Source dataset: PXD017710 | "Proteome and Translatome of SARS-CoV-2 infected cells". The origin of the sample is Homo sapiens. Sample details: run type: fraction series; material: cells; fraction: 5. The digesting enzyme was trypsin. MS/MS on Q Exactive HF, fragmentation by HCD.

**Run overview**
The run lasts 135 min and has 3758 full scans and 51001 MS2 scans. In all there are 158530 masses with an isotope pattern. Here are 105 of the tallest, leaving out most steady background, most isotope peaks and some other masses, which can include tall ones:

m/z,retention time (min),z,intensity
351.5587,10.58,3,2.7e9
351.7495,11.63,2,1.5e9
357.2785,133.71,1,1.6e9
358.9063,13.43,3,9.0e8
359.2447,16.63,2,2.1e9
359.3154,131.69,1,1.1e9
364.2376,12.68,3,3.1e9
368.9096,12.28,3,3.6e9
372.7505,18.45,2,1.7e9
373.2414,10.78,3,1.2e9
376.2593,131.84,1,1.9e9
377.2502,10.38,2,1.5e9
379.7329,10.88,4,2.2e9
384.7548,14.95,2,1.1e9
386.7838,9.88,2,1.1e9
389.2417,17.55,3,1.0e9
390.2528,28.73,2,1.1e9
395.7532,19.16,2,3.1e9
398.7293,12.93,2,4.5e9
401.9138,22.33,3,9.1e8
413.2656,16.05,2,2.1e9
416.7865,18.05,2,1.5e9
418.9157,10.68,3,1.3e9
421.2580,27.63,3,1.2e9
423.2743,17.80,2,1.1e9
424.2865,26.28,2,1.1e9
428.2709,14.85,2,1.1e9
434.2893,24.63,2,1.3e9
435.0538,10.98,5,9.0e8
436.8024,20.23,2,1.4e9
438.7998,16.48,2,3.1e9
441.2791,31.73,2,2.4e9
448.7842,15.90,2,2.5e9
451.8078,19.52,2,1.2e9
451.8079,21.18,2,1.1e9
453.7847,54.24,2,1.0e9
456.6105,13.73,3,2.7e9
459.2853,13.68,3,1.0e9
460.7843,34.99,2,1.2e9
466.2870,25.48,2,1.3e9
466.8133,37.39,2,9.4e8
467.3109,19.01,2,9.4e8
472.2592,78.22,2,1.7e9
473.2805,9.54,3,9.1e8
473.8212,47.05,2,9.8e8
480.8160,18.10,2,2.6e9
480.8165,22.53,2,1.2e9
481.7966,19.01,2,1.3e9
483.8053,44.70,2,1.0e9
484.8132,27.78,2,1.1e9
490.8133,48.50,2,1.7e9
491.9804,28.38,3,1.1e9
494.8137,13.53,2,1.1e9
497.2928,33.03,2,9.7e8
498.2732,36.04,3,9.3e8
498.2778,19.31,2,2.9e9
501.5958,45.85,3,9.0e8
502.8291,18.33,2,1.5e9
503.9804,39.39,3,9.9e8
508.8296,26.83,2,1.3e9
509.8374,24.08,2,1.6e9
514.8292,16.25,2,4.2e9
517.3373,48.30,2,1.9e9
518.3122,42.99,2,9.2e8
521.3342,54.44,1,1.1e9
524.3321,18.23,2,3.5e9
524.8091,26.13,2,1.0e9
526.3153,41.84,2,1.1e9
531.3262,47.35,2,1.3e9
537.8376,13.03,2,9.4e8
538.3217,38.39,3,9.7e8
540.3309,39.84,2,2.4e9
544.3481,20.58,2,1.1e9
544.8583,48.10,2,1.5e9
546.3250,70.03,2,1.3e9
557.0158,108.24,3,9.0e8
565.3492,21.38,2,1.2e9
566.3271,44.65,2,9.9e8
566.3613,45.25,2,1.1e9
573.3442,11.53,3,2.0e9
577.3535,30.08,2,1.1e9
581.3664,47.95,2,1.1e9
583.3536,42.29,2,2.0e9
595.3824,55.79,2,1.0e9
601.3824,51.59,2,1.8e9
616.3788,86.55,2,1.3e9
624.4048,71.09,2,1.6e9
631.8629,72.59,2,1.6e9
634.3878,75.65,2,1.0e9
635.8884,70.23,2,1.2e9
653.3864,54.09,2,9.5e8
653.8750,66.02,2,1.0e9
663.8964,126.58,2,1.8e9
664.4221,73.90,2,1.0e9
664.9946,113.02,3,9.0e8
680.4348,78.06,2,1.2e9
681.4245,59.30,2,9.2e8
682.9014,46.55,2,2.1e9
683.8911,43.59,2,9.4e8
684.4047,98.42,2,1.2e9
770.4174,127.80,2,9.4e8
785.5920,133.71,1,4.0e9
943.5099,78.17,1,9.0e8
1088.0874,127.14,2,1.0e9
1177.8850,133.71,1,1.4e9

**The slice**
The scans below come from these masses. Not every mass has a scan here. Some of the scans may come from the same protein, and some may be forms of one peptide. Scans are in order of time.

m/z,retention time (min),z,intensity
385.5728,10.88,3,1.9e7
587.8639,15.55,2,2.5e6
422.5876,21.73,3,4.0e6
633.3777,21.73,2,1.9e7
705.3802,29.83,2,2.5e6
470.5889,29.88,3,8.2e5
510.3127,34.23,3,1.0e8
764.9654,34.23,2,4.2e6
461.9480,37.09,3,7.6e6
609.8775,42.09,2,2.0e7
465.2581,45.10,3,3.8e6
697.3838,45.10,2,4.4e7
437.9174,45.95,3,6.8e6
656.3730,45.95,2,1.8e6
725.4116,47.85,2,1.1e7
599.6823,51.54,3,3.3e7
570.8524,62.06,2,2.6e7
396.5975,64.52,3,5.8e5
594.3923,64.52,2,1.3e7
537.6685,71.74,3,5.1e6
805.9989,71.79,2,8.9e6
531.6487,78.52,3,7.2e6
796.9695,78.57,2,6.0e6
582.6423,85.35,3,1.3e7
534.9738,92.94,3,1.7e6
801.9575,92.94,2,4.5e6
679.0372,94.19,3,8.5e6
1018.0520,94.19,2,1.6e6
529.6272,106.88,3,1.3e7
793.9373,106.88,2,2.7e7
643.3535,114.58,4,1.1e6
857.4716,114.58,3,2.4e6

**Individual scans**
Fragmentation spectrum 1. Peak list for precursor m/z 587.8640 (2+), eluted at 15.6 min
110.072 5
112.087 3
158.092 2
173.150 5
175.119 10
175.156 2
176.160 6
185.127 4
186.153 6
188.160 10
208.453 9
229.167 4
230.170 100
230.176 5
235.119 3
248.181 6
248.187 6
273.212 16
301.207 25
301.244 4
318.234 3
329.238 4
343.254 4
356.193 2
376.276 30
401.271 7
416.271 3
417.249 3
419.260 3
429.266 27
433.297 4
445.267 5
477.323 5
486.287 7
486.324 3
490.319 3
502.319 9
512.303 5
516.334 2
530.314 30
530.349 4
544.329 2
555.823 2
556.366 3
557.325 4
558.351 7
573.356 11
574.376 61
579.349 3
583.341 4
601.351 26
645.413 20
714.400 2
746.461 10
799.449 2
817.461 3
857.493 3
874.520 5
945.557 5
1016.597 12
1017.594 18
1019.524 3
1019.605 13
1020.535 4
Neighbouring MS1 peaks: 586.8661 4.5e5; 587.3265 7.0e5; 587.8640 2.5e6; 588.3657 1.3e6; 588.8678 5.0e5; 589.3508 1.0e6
Matched peaks:
y1 376.28
y2 477.32
y3 574.38
y4 645.41
y5 746.46
y6 874.52
b1 301.21
b2 429.27
b3 530.31
b4 601.35
b6 799.45
y3-18 556.37
y6-17 857.49
b3-18 512.30
b4-18 583.34
a1 273.21
a2 401.27
a3 502.32
a4 573.36
parent-17^2 579.35
intact tag 230.17
Interpretation: (+229.16)-AQTAPTK(+229.16), probability 0.99
Source protein: E3 ubiquitin-protein ligase TRIP12 (TRIP12, Q14669)

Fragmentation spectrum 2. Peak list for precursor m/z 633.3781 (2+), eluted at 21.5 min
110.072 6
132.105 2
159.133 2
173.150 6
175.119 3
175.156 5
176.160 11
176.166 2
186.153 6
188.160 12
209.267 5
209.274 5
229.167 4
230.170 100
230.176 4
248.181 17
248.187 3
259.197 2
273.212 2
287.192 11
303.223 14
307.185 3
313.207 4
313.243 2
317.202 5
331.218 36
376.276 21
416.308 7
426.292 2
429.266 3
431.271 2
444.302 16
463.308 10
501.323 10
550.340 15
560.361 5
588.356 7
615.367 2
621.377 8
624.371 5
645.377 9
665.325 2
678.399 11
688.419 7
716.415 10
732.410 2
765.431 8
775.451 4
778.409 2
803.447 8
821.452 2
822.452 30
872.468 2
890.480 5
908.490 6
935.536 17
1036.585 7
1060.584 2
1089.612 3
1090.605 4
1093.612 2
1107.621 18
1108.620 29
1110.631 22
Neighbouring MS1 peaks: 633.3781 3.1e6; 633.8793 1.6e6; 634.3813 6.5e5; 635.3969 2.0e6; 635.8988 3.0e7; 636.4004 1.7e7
Matched peaks:
y1 376.28
y2 463.31
y3 550.34
y4 621.38
y5 678.40
y6 765.43
y7 822.45
y8 935.54
b1 331.22
b2 444.30
b3 501.32
b4 588.36
b5 645.38
b6 716.42
b7 803.45
b8 890.48
b2-18 426.29
b8-18 872.47
a1 303.22
a2 416.31
a4 560.36
a6 688.42
a7 775.45
parent-18^2 624.37
intact tag 230.17
Interpretation: (+229.16)-TIGSGASSK(+229.16), probability 0.99
Source protein: E3 ubiquitin-protein ligase TRIP12 (TRIP12, Q14669)

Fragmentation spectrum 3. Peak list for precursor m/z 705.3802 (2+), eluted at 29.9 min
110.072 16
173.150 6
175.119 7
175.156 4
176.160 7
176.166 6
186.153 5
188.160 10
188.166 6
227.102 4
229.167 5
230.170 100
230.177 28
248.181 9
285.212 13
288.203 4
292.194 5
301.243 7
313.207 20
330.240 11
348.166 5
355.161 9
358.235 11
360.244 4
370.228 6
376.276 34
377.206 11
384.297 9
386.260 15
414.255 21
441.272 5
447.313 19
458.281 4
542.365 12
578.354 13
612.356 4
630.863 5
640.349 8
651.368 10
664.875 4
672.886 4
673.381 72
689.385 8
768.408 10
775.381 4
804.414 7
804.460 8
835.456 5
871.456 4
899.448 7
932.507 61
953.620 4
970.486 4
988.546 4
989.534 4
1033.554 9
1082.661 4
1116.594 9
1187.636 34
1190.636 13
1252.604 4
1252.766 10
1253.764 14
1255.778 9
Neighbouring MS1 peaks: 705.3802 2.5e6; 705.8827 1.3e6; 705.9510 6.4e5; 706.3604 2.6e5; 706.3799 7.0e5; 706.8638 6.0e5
Matched peaks:
y1 376.28
y2 447.31
y3 578.35
y5 835.46
y6 932.51
y7 1033.55
b1 377.21
y4-17 689.39
b2-64 414.26
b4-64 640.35
b5-64 768.41
b6-64 899.45
b7-64 970.49
parent-64^2 673.38
internal PEQ 355.16
intact tag 230.17
Interpretation: (+229.16)-M(+15.99)TPEQMAK(+229.16), probability 0.99
Source protein: Unconventional myosin-VI (MYO6, Q9UM54)

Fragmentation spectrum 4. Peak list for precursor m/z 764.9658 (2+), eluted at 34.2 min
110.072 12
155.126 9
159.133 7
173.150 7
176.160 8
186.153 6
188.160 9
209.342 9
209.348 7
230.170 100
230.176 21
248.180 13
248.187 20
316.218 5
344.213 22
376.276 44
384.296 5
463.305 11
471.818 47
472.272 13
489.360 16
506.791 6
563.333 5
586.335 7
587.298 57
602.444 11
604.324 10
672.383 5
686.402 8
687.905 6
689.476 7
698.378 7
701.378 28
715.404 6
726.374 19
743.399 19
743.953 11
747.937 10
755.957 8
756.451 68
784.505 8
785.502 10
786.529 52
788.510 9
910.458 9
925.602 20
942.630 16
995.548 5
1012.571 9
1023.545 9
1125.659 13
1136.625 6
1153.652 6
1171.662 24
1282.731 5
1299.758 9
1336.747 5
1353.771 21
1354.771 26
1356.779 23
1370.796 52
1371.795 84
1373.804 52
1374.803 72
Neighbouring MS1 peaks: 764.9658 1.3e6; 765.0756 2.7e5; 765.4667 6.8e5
Matched peaks:
y1 376.28
y2 489.36
y3 602.44
y4 689.48
y5 786.53
y6 942.63
y6^2 471.82
b1 344.21
b2 472.27
b3 587.30
b4 743.40
b8 1153.65
y6-17 925.60
y6-17^2 463.31
b4-17 726.37
b6-17 910.46
b7-17 1023.55
b8-17 1136.63
a1 316.22
a4 715.40
a8 1125.66
parent-18^2 755.96
parent-17^2 756.45
intact tag 230.17
Interpretation: (+229.16)-NQDRPSLLK(+229.16), probability 0.99
Source protein: Ceramide synthase 2 (CERS2, Q96G23)

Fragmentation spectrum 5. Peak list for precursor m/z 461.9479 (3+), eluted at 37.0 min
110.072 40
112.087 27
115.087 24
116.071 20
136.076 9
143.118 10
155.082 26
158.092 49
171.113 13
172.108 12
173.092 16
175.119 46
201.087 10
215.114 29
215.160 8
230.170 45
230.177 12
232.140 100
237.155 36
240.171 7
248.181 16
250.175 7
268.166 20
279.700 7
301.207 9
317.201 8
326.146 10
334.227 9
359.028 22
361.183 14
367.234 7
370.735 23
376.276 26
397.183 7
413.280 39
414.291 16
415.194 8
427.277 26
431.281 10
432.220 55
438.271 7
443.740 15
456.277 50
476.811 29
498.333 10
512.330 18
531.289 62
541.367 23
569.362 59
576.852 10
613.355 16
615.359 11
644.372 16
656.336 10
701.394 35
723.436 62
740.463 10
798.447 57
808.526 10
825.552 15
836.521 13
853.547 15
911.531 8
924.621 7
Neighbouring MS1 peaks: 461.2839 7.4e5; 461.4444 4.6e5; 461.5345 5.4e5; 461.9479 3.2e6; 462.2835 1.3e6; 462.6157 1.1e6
Matched peaks:
y1 175.12
y2 232.14
y3 361.18
y4 432.22
y5 531.29
y6 644.37
y7 701.39
y8 798.45
y9 911.53
b1 317.20
b2^2 237.16
b5 740.46
b5^2 370.74
b6 853.55
b6^2 427.28
b7^2 476.81
b8^2 512.33
b9^2 576.85
y1-17 158.09
y2-17 215.11
y4-17 415.19
b3-17 569.36
b5-17 723.44
b6-17 836.52
a6 825.55
internal GI-28 143.12
internal PG 155.08
internal GI 171.11
internal AE-28 173.09
internal AE 201.09
internal LPG 268.17
internal PGIV 367.23
internal PGIVA 438.27
immonium R-17 112.09
intact tag 230.17
Interpretation: (+229.16)-SRLPGIVAEGR, probability 0.99
Source protein: Antithrombin-III (SERPINC1, P41361, Bos taurus), a common contaminant

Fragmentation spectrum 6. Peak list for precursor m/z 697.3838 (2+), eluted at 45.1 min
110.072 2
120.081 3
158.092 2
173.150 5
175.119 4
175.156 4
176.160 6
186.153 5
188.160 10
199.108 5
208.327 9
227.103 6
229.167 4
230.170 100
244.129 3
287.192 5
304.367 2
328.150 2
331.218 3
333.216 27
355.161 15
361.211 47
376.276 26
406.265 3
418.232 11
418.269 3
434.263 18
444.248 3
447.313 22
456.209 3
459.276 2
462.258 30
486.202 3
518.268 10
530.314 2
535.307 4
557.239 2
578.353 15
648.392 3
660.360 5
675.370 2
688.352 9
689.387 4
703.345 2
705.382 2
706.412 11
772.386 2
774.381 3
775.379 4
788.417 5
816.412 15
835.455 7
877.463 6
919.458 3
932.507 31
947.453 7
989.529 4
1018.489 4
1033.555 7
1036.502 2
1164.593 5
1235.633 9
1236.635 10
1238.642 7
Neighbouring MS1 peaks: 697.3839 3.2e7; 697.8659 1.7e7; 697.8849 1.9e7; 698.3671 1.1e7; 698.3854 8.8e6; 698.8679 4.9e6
Against scan 3, this peptide measures about 15.99 Da lighter. Shared peaks include scan 3's y1, y2, y3, y5, y6 and y7. Shifted by that mass: that scan's b1 to 361.21.
Matched peaks:
y1 376.28
y2 447.31
y3 578.35
y4 706.41
y5 835.46
y5^2 418.23
y6 932.51
y7 1033.56
b1 361.21
b2 462.26
b4 688.35
b5 816.41
b6 947.45
b7 1018.49
y4-17 689.39
b2-18 444.25
a1 333.22
a2 434.26
a4 660.36
a5 788.42
a6 919.46
internal TP 199.11
internal PE 227.10
internal TPE 328.15
internal PEQ 355.16
internal TPEQ 456.21
internal PEQM 486.20
internal PEQMA 557.24
intact tag 230.17
Interpretation: (+229.16)-MTPEQMAK(+229.16), probability 0.99
Source protein: Unconventional myosin-VI (MYO6, Q9UM54)
Likely also present: (+229.16)-GFTLNDAANSR/2 at m/z 697.87, with y1 175.12, y5 518.27, b3 535.31, b4 648.39, b6 877.46

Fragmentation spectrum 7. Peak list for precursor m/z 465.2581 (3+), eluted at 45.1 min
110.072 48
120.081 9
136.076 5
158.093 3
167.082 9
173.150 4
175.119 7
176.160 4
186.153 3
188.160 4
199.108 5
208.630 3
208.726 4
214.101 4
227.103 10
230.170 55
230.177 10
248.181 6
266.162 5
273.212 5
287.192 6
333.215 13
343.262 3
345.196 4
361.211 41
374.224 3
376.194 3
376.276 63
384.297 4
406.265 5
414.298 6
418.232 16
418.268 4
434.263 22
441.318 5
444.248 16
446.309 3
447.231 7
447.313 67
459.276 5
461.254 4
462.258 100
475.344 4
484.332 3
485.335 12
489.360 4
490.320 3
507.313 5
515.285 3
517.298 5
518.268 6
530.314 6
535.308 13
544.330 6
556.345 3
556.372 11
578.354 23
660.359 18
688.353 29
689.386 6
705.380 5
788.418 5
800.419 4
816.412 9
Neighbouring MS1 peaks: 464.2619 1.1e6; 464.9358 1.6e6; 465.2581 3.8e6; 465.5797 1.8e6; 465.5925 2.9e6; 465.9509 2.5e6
Same neutral mass as scan 6, in a different charge state and at about the same time. Shared peaks include that scan's b1, b2, b4, b5, y1, y2, y3 and y5^2.
Matched peaks:
y1 376.28
y2 447.31
y3 578.35
y5^2 418.23
b1 361.21
b2 462.26
b4 688.35
b5 816.41
y4-17 689.39
y4-17^2 345.20
b2-18 444.25
a1 333.22
a2 434.26
a4 660.36
a5 788.42
internal TP 199.11
internal PE 227.10
intact tag 230.17
Interpretation: (+229.16)-MTPEQMAK(+229.16), probability 0.99
Source protein: Unconventional myosin-VI (MYO6, Q9UM54)

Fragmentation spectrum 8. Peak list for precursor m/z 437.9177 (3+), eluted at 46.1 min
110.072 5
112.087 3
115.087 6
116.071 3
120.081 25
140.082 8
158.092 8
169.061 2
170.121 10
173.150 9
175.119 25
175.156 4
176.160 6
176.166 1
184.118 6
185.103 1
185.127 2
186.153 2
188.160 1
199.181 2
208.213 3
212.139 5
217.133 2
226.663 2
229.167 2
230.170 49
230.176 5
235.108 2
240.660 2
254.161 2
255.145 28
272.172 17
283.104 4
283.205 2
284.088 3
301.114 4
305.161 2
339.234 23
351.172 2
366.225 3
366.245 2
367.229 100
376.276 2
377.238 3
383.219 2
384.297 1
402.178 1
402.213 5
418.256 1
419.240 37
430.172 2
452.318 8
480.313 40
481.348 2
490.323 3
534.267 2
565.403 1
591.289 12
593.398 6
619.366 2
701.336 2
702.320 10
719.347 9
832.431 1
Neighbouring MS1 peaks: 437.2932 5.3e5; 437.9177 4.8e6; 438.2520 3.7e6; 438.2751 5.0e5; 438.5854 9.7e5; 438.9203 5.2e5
Matched peaks:
y1 175.12
y2 272.17
y3 419.24
y4 534.27
y5 591.29
y6 719.35
y7 832.43
b1 367.23
b1^2 184.12
b2 480.31
b2^2 240.66
b3 593.40
y1-17 158.09
y2-18 254.16
y2-17 255.15
y3-17 402.21
y6-18 701.34
y6-17 702.32
y6-18^2 351.17
a1 339.23
a2 452.32
a3 565.40
internal QGD 301.11
immonium H 110.07
immonium R-17 112.09
immonium F 120.08
intact tag 230.17
Interpretation: (+229.16)-HLLQGDFPR, probability 0.99
Source protein: Lysocardiolipin acyltransferase 1 (LCLAT1, Q6UWP7)

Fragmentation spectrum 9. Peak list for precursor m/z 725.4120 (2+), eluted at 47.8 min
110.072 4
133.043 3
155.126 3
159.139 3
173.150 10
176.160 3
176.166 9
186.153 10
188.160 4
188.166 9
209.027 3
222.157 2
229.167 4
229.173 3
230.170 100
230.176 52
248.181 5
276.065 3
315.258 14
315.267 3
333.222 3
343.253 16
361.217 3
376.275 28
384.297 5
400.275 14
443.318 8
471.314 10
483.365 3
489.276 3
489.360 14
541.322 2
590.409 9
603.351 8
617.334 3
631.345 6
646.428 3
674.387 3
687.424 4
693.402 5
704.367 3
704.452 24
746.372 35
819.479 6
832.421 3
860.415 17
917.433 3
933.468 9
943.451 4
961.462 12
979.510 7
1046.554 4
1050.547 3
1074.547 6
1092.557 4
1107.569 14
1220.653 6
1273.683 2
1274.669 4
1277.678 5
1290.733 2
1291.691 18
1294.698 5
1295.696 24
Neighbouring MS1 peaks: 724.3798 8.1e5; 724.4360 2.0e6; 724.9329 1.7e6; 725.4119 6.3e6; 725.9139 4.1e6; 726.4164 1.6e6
Matched peaks:
y1 376.28
y2 489.36
y3 590.41
y4 704.45
y5 819.48
y6 979.51
y7 1050.55
y8 1107.57
b1 343.25
b2 400.28
b3 471.31
b4 631.35
b5 746.37
b6 860.42
b7 961.46
b8 1074.55
y4-17 687.42
b7-18 943.45
a1 315.26
a3 443.32
a4 603.35
a6 832.42
a7 933.47
a8 1046.55
internal C(+57.02)N(+0.98) 276.07
immonium C(cam) 133.04
intact tag 230.17
Interpretation: (+229.16)-LGAC(+57.02)N(+0.98)NTLK(+229.16), probability 0.99
Source protein: Antithrombin-III (SERPINC1, P41361, Bos taurus), a common contaminant

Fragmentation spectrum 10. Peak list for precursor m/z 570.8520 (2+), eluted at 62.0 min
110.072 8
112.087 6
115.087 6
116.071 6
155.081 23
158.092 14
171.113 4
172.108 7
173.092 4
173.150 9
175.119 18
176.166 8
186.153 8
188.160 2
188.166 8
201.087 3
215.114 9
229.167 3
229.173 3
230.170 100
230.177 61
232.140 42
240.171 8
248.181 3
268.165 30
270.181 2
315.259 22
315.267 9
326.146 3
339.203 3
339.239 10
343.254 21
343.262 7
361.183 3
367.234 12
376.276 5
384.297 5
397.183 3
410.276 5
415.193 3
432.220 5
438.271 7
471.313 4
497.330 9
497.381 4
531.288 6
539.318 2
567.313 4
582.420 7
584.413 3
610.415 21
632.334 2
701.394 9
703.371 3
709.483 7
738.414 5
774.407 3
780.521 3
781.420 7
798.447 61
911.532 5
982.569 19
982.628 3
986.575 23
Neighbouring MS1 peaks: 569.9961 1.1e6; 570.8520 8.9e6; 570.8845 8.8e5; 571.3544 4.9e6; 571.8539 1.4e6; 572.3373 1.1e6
Relative to scan 5, the neutral mass is about 243.13 Da lighter. The peaks in common include that scan's y1, y2, y3, y4, y5, y7 and y8. Shifted by that mass: scan 5's b5 to 497.33 (b3 here), b6 to 610.42 (b4 here).
Matched peaks:
y1 175.12
y2 232.14
y3 361.18
y4 432.22
y5 531.29
y7 701.39
y8 798.45
b1 343.25
b3 497.33
b4 610.42
b5 709.48
b6 780.52
y1-17 158.09
y2-17 215.11
y4-17 415.19
y8-17 781.42
a1 315.26
a4 582.42
internal PGI 268.17
internal GIV 270.18
internal PGIV 367.23
internal PGIVA 438.27
internal PGIVAE 567.31
immonium R-17 112.09
intact tag 230.17
Interpretation: (+229.16)-LPGIVAEGR, probability 0.99
Source protein: Antithrombin-III (SERPINC1, P41361, Bos taurus), a common contaminant

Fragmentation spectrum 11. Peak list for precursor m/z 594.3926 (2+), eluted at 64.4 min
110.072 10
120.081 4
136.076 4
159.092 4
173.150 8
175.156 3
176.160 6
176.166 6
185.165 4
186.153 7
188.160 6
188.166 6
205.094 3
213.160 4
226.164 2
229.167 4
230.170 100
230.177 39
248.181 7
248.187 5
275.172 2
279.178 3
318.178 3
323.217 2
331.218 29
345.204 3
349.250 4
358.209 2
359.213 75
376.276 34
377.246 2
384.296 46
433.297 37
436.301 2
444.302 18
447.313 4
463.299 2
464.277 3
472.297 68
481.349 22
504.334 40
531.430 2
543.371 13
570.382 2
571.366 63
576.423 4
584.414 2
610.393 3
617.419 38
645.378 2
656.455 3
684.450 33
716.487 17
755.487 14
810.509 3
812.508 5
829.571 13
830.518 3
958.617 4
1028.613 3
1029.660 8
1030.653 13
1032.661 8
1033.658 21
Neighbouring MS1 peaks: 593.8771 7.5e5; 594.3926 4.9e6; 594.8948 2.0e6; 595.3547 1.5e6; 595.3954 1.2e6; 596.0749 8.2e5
Matched peaks:
y1 376.28
y2 433.30
y3 504.33
y4 617.42
y5 716.49
y6 829.57
b1 359.21
b2 472.30
b3 571.37
b4 684.45
b5 755.49
b6 812.51
a1 331.22
a2 444.30
a3 543.37
a4 656.46
internal LV-28 185.17
internal LV 213.16
intact tag 230.17
Interpretation: (+229.16)-ELVLAGK(+229.16), probability 0.99
Source protein: Dynactin subunit 4 (DCTN4, Q9UJW0)

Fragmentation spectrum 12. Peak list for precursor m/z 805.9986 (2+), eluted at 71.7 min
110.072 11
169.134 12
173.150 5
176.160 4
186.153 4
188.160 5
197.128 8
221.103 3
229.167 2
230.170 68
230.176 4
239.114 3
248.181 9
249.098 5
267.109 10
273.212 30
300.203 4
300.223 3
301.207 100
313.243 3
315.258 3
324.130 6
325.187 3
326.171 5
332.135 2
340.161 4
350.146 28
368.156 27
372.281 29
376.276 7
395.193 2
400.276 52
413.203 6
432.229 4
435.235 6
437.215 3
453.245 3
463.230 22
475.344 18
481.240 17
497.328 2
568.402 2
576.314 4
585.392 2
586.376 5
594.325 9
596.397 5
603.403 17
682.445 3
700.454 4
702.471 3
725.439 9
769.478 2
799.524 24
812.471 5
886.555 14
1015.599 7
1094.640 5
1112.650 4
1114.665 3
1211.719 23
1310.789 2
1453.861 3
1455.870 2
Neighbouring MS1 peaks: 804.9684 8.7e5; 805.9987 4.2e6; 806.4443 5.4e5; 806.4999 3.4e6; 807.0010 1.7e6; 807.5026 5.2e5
Matched peaks:
y2 475.34
y3 603.40
y4 702.47
y5 799.52
y6 886.56
y7 1015.60
y8 1114.67
y9 1211.72
y10 1310.79
b1 301.21
b2 400.28
b3 497.33
b4 596.40
b5 725.44
b6 812.47
y3-18 585.39
y3-17 586.38
a1 273.21
a2 372.28
a4 568.40
internal VP-28 169.13
internal VP 197.13
internal PVQ 325.19
internal PVE 326.17
internal PVES 413.20
internal PVQK(+229.16) 682.45
intact tag 230.17
Interpretation: (+229.16)-AVPVESPVQK(+229.16)V, probability 0.99
Source protein: Adenosine 3'-phospho 5'-phosphosulfate transporter 1 (SLC35B2, Q8TB61)

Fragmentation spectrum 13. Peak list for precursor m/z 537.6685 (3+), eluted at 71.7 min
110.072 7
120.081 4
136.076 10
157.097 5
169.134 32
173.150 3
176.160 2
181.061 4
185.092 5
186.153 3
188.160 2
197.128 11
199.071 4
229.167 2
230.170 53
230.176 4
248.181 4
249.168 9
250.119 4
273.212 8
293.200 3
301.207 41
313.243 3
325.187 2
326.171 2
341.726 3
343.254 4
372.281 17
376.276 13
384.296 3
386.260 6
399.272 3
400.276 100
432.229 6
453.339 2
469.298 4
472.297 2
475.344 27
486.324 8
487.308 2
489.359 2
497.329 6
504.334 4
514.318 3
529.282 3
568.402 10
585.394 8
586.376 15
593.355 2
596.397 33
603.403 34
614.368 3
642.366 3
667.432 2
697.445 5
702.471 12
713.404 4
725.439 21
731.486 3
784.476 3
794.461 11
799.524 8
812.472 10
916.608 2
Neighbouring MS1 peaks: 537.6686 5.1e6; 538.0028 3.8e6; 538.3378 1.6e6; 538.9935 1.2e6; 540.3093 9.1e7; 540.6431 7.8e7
The same neutral mass as scan 12, at another charge and at about the same time. Recurring here: that scan's b3, b4, b5, b6, y2, y3, y4 and y5.
Matched peaks:
y2 475.34
y3 603.40
y4 702.47
y5 799.52
b1 301.21
b2 400.28
b3 497.33
b4 596.40
b5 725.44
b6 812.47
y3-18 585.39
y3-17 586.38
b6-18 794.46
a1 273.21
a2 372.28
a4 568.40
a5 697.45
a6 784.48
internal SP-28 157.10
internal VP-28 169.13
internal SP 185.09
internal VP 197.13
internal PVQ 325.19
internal PVE 326.17
internal QK(+229.16) 486.32
intact tag 230.17
Interpretation: (+229.16)-AVPVESPVQK(+229.16)V, probability 0.99
Source protein: Adenosine 3'-phospho 5'-phosphosulfate transporter 1 (SLC35B2, Q8TB61)

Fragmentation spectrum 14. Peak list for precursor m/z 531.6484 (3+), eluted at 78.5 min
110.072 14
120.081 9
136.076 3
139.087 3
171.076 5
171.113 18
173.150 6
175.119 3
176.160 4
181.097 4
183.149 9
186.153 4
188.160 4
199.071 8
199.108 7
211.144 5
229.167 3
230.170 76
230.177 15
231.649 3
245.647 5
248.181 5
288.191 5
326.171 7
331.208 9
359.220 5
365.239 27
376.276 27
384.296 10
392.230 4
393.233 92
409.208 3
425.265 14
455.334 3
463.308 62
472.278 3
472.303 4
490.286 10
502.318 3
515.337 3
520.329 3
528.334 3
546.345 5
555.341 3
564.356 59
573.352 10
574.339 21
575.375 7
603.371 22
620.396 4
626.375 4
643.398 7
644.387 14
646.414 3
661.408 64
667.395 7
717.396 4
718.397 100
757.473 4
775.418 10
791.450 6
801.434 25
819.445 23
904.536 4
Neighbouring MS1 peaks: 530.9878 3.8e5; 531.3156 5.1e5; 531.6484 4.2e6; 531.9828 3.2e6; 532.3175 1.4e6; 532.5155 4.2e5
Matched peaks:
y1 376.28
y2 463.31
y3 564.36
y4 661.41
y4^2 331.21
b1 393.23
b2 490.29
b3 603.37
b4 718.40
b5 819.45
y3-18 546.35
y4-18 643.40
y4-17 644.39
y5-17 757.47
b2-18 472.28
b5-18 801.43
a1 365.24
a3 575.38
a5 791.45
internal PT-28 171.11
internal PT-18 181.10
internal PI-28 183.15
internal PT 199.11
internal PI 211.14
internal PID 326.17
immonium Y 136.08
intact tag 230.17
Interpretation: (+229.16)-YPIDTLPTSK(+229.16), probability 0.99
Source protein: Lysocardiolipin acyltransferase 1 (LCLAT1, Q6UWP7)

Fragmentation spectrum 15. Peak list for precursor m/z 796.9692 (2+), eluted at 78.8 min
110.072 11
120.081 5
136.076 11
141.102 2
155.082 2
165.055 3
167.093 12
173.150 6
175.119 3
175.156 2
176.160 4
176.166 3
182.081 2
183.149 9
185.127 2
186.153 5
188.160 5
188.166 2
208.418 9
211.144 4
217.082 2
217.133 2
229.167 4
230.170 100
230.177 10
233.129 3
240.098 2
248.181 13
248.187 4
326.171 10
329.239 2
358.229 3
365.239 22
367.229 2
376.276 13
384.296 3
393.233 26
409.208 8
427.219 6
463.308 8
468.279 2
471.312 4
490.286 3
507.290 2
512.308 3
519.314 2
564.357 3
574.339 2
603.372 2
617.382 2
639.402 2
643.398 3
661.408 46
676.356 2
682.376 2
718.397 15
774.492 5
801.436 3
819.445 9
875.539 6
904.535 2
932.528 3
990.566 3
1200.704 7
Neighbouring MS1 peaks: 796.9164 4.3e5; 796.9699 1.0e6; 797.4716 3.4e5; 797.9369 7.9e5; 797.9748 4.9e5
The same neutral mass as scan 14, at another charge and at about the same time. Recurring here: that scan's b2, b3, b4, b5, y1, y2, y3 and y4.
Matched peaks:
y1 376.28
y2 463.31
y3 564.36
y4 661.41
y5 774.49
y6 875.54
y7 990.57
y9 1200.70
b1 393.23
b2 490.29
b3 603.37
b4 718.40
b5 819.45
b6 932.53
y4-18 643.40
b5-18 801.44
a1 365.24
a6 904.54
internal PID 326.17
internal PIDT 427.22
immonium Y 136.08
intact tag 230.17
Interpretation: (+229.16)-YPIDTLPTSK(+229.16), probability 0.99
Source protein: Lysocardiolipin acyltransferase 1 (LCLAT1, Q6UWP7)

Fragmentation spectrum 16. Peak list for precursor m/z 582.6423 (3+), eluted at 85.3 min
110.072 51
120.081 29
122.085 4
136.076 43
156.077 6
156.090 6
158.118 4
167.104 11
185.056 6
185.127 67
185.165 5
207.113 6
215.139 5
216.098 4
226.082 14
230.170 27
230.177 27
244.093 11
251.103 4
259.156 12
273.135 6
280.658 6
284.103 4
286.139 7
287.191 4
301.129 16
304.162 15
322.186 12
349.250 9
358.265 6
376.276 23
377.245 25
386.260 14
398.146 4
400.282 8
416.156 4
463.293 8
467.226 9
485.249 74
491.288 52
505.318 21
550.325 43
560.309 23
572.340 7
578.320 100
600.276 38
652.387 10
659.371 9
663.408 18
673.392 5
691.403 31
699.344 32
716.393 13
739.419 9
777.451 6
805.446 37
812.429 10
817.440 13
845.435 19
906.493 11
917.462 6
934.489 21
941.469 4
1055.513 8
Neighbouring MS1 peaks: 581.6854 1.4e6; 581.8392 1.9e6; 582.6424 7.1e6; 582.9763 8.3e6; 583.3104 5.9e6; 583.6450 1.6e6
Matched peaks:
y3 485.25
y4 600.28
y5 699.34
y6 812.43
y7 941.47
y8 1055.51
b1 377.25
b2 491.29
b3 578.32
b4 691.40
b5 805.45
b6 934.49
b3-18 560.31
b4-18 673.39
b6-17 917.46
a1 349.25
a2 463.29
a3 550.33
a4 663.41
a5 777.45
a6 906.49
internal NE-28 216.10
internal NE-18 226.08
internal NE 244.09
immonium F 120.08
immonium Y 136.08
intact tag 230.17
Interpretation: (+229.16)-FNSLNELVDFYR, probability 0.99
Source protein: GRB2-related adapter protein (GRAP, Q13588)

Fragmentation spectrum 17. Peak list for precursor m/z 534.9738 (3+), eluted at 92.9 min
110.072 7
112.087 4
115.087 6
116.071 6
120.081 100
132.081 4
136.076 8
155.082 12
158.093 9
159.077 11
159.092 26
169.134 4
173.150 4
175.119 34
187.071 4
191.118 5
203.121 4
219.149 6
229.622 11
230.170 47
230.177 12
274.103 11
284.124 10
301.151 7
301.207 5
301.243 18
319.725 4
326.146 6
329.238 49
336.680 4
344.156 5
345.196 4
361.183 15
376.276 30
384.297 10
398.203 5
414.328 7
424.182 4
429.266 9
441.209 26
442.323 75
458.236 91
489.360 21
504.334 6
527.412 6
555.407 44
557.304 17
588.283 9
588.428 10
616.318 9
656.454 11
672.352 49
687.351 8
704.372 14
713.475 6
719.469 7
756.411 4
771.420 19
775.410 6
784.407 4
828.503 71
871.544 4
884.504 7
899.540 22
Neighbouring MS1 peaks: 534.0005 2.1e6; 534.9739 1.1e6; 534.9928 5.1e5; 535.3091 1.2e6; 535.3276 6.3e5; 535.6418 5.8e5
Matched peaks:
y1 175.12
y3 361.18
y4 458.24
y4^2 229.62
y5 557.30
y6 704.37
y7 775.41
b1 329.24
b2 442.32
b3 555.41
b4 656.45
b5 713.48
b6 828.50
b7 899.54
y1-17 158.09
y3-17 344.16
y4-17 441.21
y6-17 687.35
a1 301.24
a2 414.33
a3 527.41
a7 871.54
internal PG 155.08
internal TG 159.08
internal DA 187.07
internal TGD 274.10
internal PGE 284.12
immonium R-17 112.09
immonium F 120.08
intact tag 230.17
Interpretation: (+229.16)-VIITGDAFVPGER, probability 0.99
Source protein: Lysocardiolipin acyltransferase 1 (LCLAT1, Q6UWP7)
Likely also present: (+229.16)-AQQDVIMVLK(+229.16)/3 at m/z 534.99, with y1 376.28, b2 429.27, y2 489.36, y3 588.43, b4 672.35, y4 719.47, b5 771.42, b6 884.50

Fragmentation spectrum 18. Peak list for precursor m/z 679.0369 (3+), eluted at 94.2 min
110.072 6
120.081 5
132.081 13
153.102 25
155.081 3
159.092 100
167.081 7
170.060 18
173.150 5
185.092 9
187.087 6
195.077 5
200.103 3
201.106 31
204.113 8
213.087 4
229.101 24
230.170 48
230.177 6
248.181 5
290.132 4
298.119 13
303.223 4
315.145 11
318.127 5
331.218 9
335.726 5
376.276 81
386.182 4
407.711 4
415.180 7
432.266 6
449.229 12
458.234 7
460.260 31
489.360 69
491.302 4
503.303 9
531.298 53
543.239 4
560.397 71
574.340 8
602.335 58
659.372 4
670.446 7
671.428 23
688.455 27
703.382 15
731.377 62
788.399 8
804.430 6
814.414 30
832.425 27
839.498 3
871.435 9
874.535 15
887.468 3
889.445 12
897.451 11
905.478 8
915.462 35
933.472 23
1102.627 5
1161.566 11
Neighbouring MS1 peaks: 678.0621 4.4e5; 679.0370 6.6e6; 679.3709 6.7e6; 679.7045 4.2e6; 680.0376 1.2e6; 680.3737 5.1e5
Matched peaks:
y1 376.28
y2 489.36
y3 560.40
y4 688.46
y5 874.54
y7 1102.63
b1 331.22
b2 460.26
b3 531.30
b4 602.34
b5 731.38
b6 832.43
b7 933.47
b9 1161.57
y4-18 670.45
y4-17 671.43
b6-18 814.41
b7-18 915.46
a1 303.22
a2 432.27
a3 503.30
a4 574.34
a5 703.38
a6 804.43
a7 905.48
internal QA 200.10
internal PM-28 201.11
internal PM 229.10
internal MW-28 290.13
internal WQ 315.15
internal MW 318.13
internal WQA 386.18
internal PMW 415.18
internal PMWQ 543.24
immonium W 159.09
intact tag 230.17
Interpretation: (+229.16)-TEAAETTPMWQALK(+229.16), probability 0.99
Source protein: Adenosine 3'-phospho 5'-phosphosulfate transporter 1 (SLC35B2, Q8TB61)

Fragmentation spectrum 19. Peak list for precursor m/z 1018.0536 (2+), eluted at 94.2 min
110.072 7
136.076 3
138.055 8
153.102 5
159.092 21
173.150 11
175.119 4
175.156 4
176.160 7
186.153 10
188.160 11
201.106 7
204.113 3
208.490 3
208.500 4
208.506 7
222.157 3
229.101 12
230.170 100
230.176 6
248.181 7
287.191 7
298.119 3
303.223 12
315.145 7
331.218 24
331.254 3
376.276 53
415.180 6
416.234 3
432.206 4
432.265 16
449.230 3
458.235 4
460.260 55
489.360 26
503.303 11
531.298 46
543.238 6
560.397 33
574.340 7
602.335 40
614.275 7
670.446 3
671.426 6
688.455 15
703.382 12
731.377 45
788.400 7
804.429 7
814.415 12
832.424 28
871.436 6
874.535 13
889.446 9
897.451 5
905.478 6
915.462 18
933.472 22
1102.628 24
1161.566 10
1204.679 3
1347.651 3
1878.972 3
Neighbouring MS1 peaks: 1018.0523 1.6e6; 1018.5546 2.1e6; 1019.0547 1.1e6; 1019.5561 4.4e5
Same neutral mass as scan 18, at another charge and at about the same time. Shared peaks include scan 18's b7, b9, y1, y2, y3, y4, y5 and y7.
Matched peaks:
y1 376.28
y2 489.36
y3 560.40
y4 688.46
y5 874.54
y7 1102.63
b1 331.22
b2 460.26
b3 531.30
b4 602.34
b5 731.38
b6 832.42
b7 933.47
b9 1161.57
b10 1347.65
y4-18 670.45
y4-17 671.43
b6-18 814.42
b7-18 915.46
a1 303.22
a2 432.27
a3 503.30
a4 574.34
a5 703.38
a6 804.43
a7 905.48
internal PM-28 201.11
internal PM 229.10
internal WQ 315.15
internal PMW 415.18
internal PMWQ 543.24
internal PMWQA 614.28
immonium W 159.09
intact tag 230.17
Interpretation: (+229.16)-TEAAETTPMWQALK(+229.16), probability 0.99
Source protein: Adenosine 3'-phospho 5'-phosphosulfate transporter 1 (SLC35B2, Q8TB61)

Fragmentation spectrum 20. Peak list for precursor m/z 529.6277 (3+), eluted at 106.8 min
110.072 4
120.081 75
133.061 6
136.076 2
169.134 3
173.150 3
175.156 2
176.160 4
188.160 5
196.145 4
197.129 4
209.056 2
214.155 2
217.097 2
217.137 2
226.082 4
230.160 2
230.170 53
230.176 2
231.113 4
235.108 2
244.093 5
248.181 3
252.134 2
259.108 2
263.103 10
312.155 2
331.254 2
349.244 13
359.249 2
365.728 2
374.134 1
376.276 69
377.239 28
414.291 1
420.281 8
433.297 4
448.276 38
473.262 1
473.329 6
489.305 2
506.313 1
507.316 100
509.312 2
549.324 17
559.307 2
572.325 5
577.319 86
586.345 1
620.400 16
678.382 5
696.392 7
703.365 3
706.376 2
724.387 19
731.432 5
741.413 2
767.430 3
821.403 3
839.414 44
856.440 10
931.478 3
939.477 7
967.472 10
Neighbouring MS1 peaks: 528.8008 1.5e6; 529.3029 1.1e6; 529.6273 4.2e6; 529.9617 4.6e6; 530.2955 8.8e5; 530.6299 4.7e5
Matched peaks:
y1 376.28
y2 507.32
y3 620.40
b1 377.24
b2 448.28
b3 577.32
b4 724.39
b5 839.41
b6 967.47
y1-17 359.25
y2-18 489.31
y4-17 731.43
b3-18 559.31
b4-18 706.38
b5-18 821.40
a1 349.24
a2 420.28
a3 549.32
a4 696.39
a6 939.48
internal FD-28 235.11
internal DQ 244.09
internal FD 263.10
immonium F 120.08
intact tag 230.17
Interpretation: (+229.16)-FAEFDQIMK(+229.16), probability 0.99
Source protein: Unconventional myosin-VI (MYO6, Q9UM54)

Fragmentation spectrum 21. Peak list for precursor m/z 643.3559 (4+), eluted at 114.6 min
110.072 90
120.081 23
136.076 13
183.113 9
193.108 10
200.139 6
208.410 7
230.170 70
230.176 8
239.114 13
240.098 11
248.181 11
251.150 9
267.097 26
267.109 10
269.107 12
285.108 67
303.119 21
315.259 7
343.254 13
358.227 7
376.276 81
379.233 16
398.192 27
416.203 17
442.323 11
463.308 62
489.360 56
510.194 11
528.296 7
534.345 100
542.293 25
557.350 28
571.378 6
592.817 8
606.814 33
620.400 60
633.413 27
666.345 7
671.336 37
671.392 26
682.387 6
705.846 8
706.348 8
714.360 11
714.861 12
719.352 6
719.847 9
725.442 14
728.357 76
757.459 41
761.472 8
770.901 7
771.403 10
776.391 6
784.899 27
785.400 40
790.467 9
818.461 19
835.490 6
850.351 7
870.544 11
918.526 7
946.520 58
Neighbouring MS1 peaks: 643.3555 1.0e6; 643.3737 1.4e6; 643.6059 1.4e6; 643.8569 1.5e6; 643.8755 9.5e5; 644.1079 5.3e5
Matched peaks:
y1 376.28
y2 463.31
y3 534.35
y4 633.41
y5 761.47
b1 343.25
b2 442.32
b3 557.35
b4 671.39
b5 818.46
b6 946.52
b7^2 542.29
b8^2 606.81
b9^2 671.34
b10^2 728.36
b11^2 784.90
b10-18^2 719.35
b10-17^2 719.85
b11-17^2 776.39
a1 315.26
a5 790.47
a6 918.53
internal HE-28 239.11
internal HE 267.11
internal HEEN 510.19
immonium H 110.07
immonium F 120.08
intact tag 230.17
b11^2 iso1 785.40
Interpretation: (+229.16)-LVDNFQHEENLLQQVASK(+229.16), probability 0.99
Source protein: E3 ubiquitin-protein ligase TRIP12 (TRIP12, Q14669)

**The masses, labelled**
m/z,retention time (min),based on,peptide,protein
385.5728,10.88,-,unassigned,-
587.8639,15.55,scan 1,(+229.16)-AQTAPTK(+229.16),TRIP12
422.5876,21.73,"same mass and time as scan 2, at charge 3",(+229.16)-TIGSGASSK(+229.16),TRIP12
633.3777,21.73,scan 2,(+229.16)-TIGSGASSK(+229.16),TRIP12
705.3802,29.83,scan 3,(+229.16)-M(+15.99)TPEQMAK(+229.16),MYO6
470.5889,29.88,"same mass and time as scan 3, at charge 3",(+229.16)-M(+15.99)TPEQMAK(+229.16),MYO6
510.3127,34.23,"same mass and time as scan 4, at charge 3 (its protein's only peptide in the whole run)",(+229.16)-NQDRPSLLK(+229.16),CERS2 (rests on one peptide)
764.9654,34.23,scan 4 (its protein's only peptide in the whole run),(+229.16)-NQDRPSLLK(+229.16),CERS2 (rests on one peptide)
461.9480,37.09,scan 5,(+229.16)-SRLPGIVAEGR,"SERPINC1 of Bos taurus, a contaminant"
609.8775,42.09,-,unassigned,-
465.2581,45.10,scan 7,(+229.16)-MTPEQMAK(+229.16),MYO6
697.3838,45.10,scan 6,(+229.16)-MTPEQMAK(+229.16),MYO6
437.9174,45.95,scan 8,(+229.16)-HLLQGDFPR,LCLAT1
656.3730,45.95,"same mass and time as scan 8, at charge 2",(+229.16)-HLLQGDFPR,LCLAT1
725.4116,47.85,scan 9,(+229.16)-LGAC(+57.02)N(+0.98)NTLK(+229.16),"SERPINC1 of Bos taurus, a contaminant"
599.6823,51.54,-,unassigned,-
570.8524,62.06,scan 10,(+229.16)-LPGIVAEGR,"SERPINC1 of Bos taurus, a contaminant"
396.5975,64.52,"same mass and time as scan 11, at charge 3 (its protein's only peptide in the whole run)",(+229.16)-ELVLAGK(+229.16),DCTN4 (rests on one peptide)
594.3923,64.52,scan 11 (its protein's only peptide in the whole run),(+229.16)-ELVLAGK(+229.16),DCTN4 (rests on one peptide)
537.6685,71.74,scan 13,(+229.16)-AVPVESPVQK(+229.16)V,SLC35B2
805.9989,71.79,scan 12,(+229.16)-AVPVESPVQK(+229.16)V,SLC35B2
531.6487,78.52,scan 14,(+229.16)-YPIDTLPTSK(+229.16),LCLAT1
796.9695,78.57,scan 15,(+229.16)-YPIDTLPTSK(+229.16),LCLAT1
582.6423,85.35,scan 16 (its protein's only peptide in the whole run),(+229.16)-FNSLNELVDFYR,GRAP (rests on one peptide)
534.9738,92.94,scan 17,(+229.16)-VIITGDAFVPGER,LCLAT1
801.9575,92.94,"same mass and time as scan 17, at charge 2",(+229.16)-VIITGDAFVPGER,LCLAT1
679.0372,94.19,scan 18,(+229.16)-TEAAETTPMWQALK(+229.16),SLC35B2
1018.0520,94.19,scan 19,(+229.16)-TEAAETTPMWQALK(+229.16),SLC35B2
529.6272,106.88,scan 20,(+229.16)-FAEFDQIMK(+229.16),MYO6
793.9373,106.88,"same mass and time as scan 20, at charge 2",(+229.16)-FAEFDQIMK(+229.16),MYO6
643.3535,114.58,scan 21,(+229.16)-LVDNFQHEENLLQQVASK(+229.16),TRIP12
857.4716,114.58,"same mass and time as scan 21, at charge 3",(+229.16)-LVDNFQHEENLLQQVASK(+229.16),TRIP12

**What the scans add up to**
- Scans 1, 2 and 21: 3 peptides of E3 ubiquitin-protein ligase TRIP12 (TRIP12, Q14669). These scans cover residues 430-438, 629-646 and 1419-1425 of its 1992 residues.
- Scans 3, 6, 7 and 20: 2 peptides of Unconventional myosin-VI (MYO6, Q9UM54). These scans cover residues 763-771 and 1053-1060 of its 1294 residues.
- Scans 5, 9 and 10: 3 peptides of Antithrombin-III (SERPINC1, P41361, Bos taurus), a common contaminant. These scans cover residues 125-133 and 382-392 of its 465 residues.
- Scans 8, 14, 15 and 17: 3 peptides of Lysocardiolipin acyltransferase 1 (LCLAT1, Q6UWP7). These scans cover residues 104-116, 271-279 and 288-297 of its 414 residues.
- Scans 12, 13, 18 and 19: 2 peptides of Adenosine 3'-phospho 5'-phosphosulfate transporter 1 (SLC35B2, Q8TB61). These scans cover residues 98-111 and 422-432 of its 432 residues.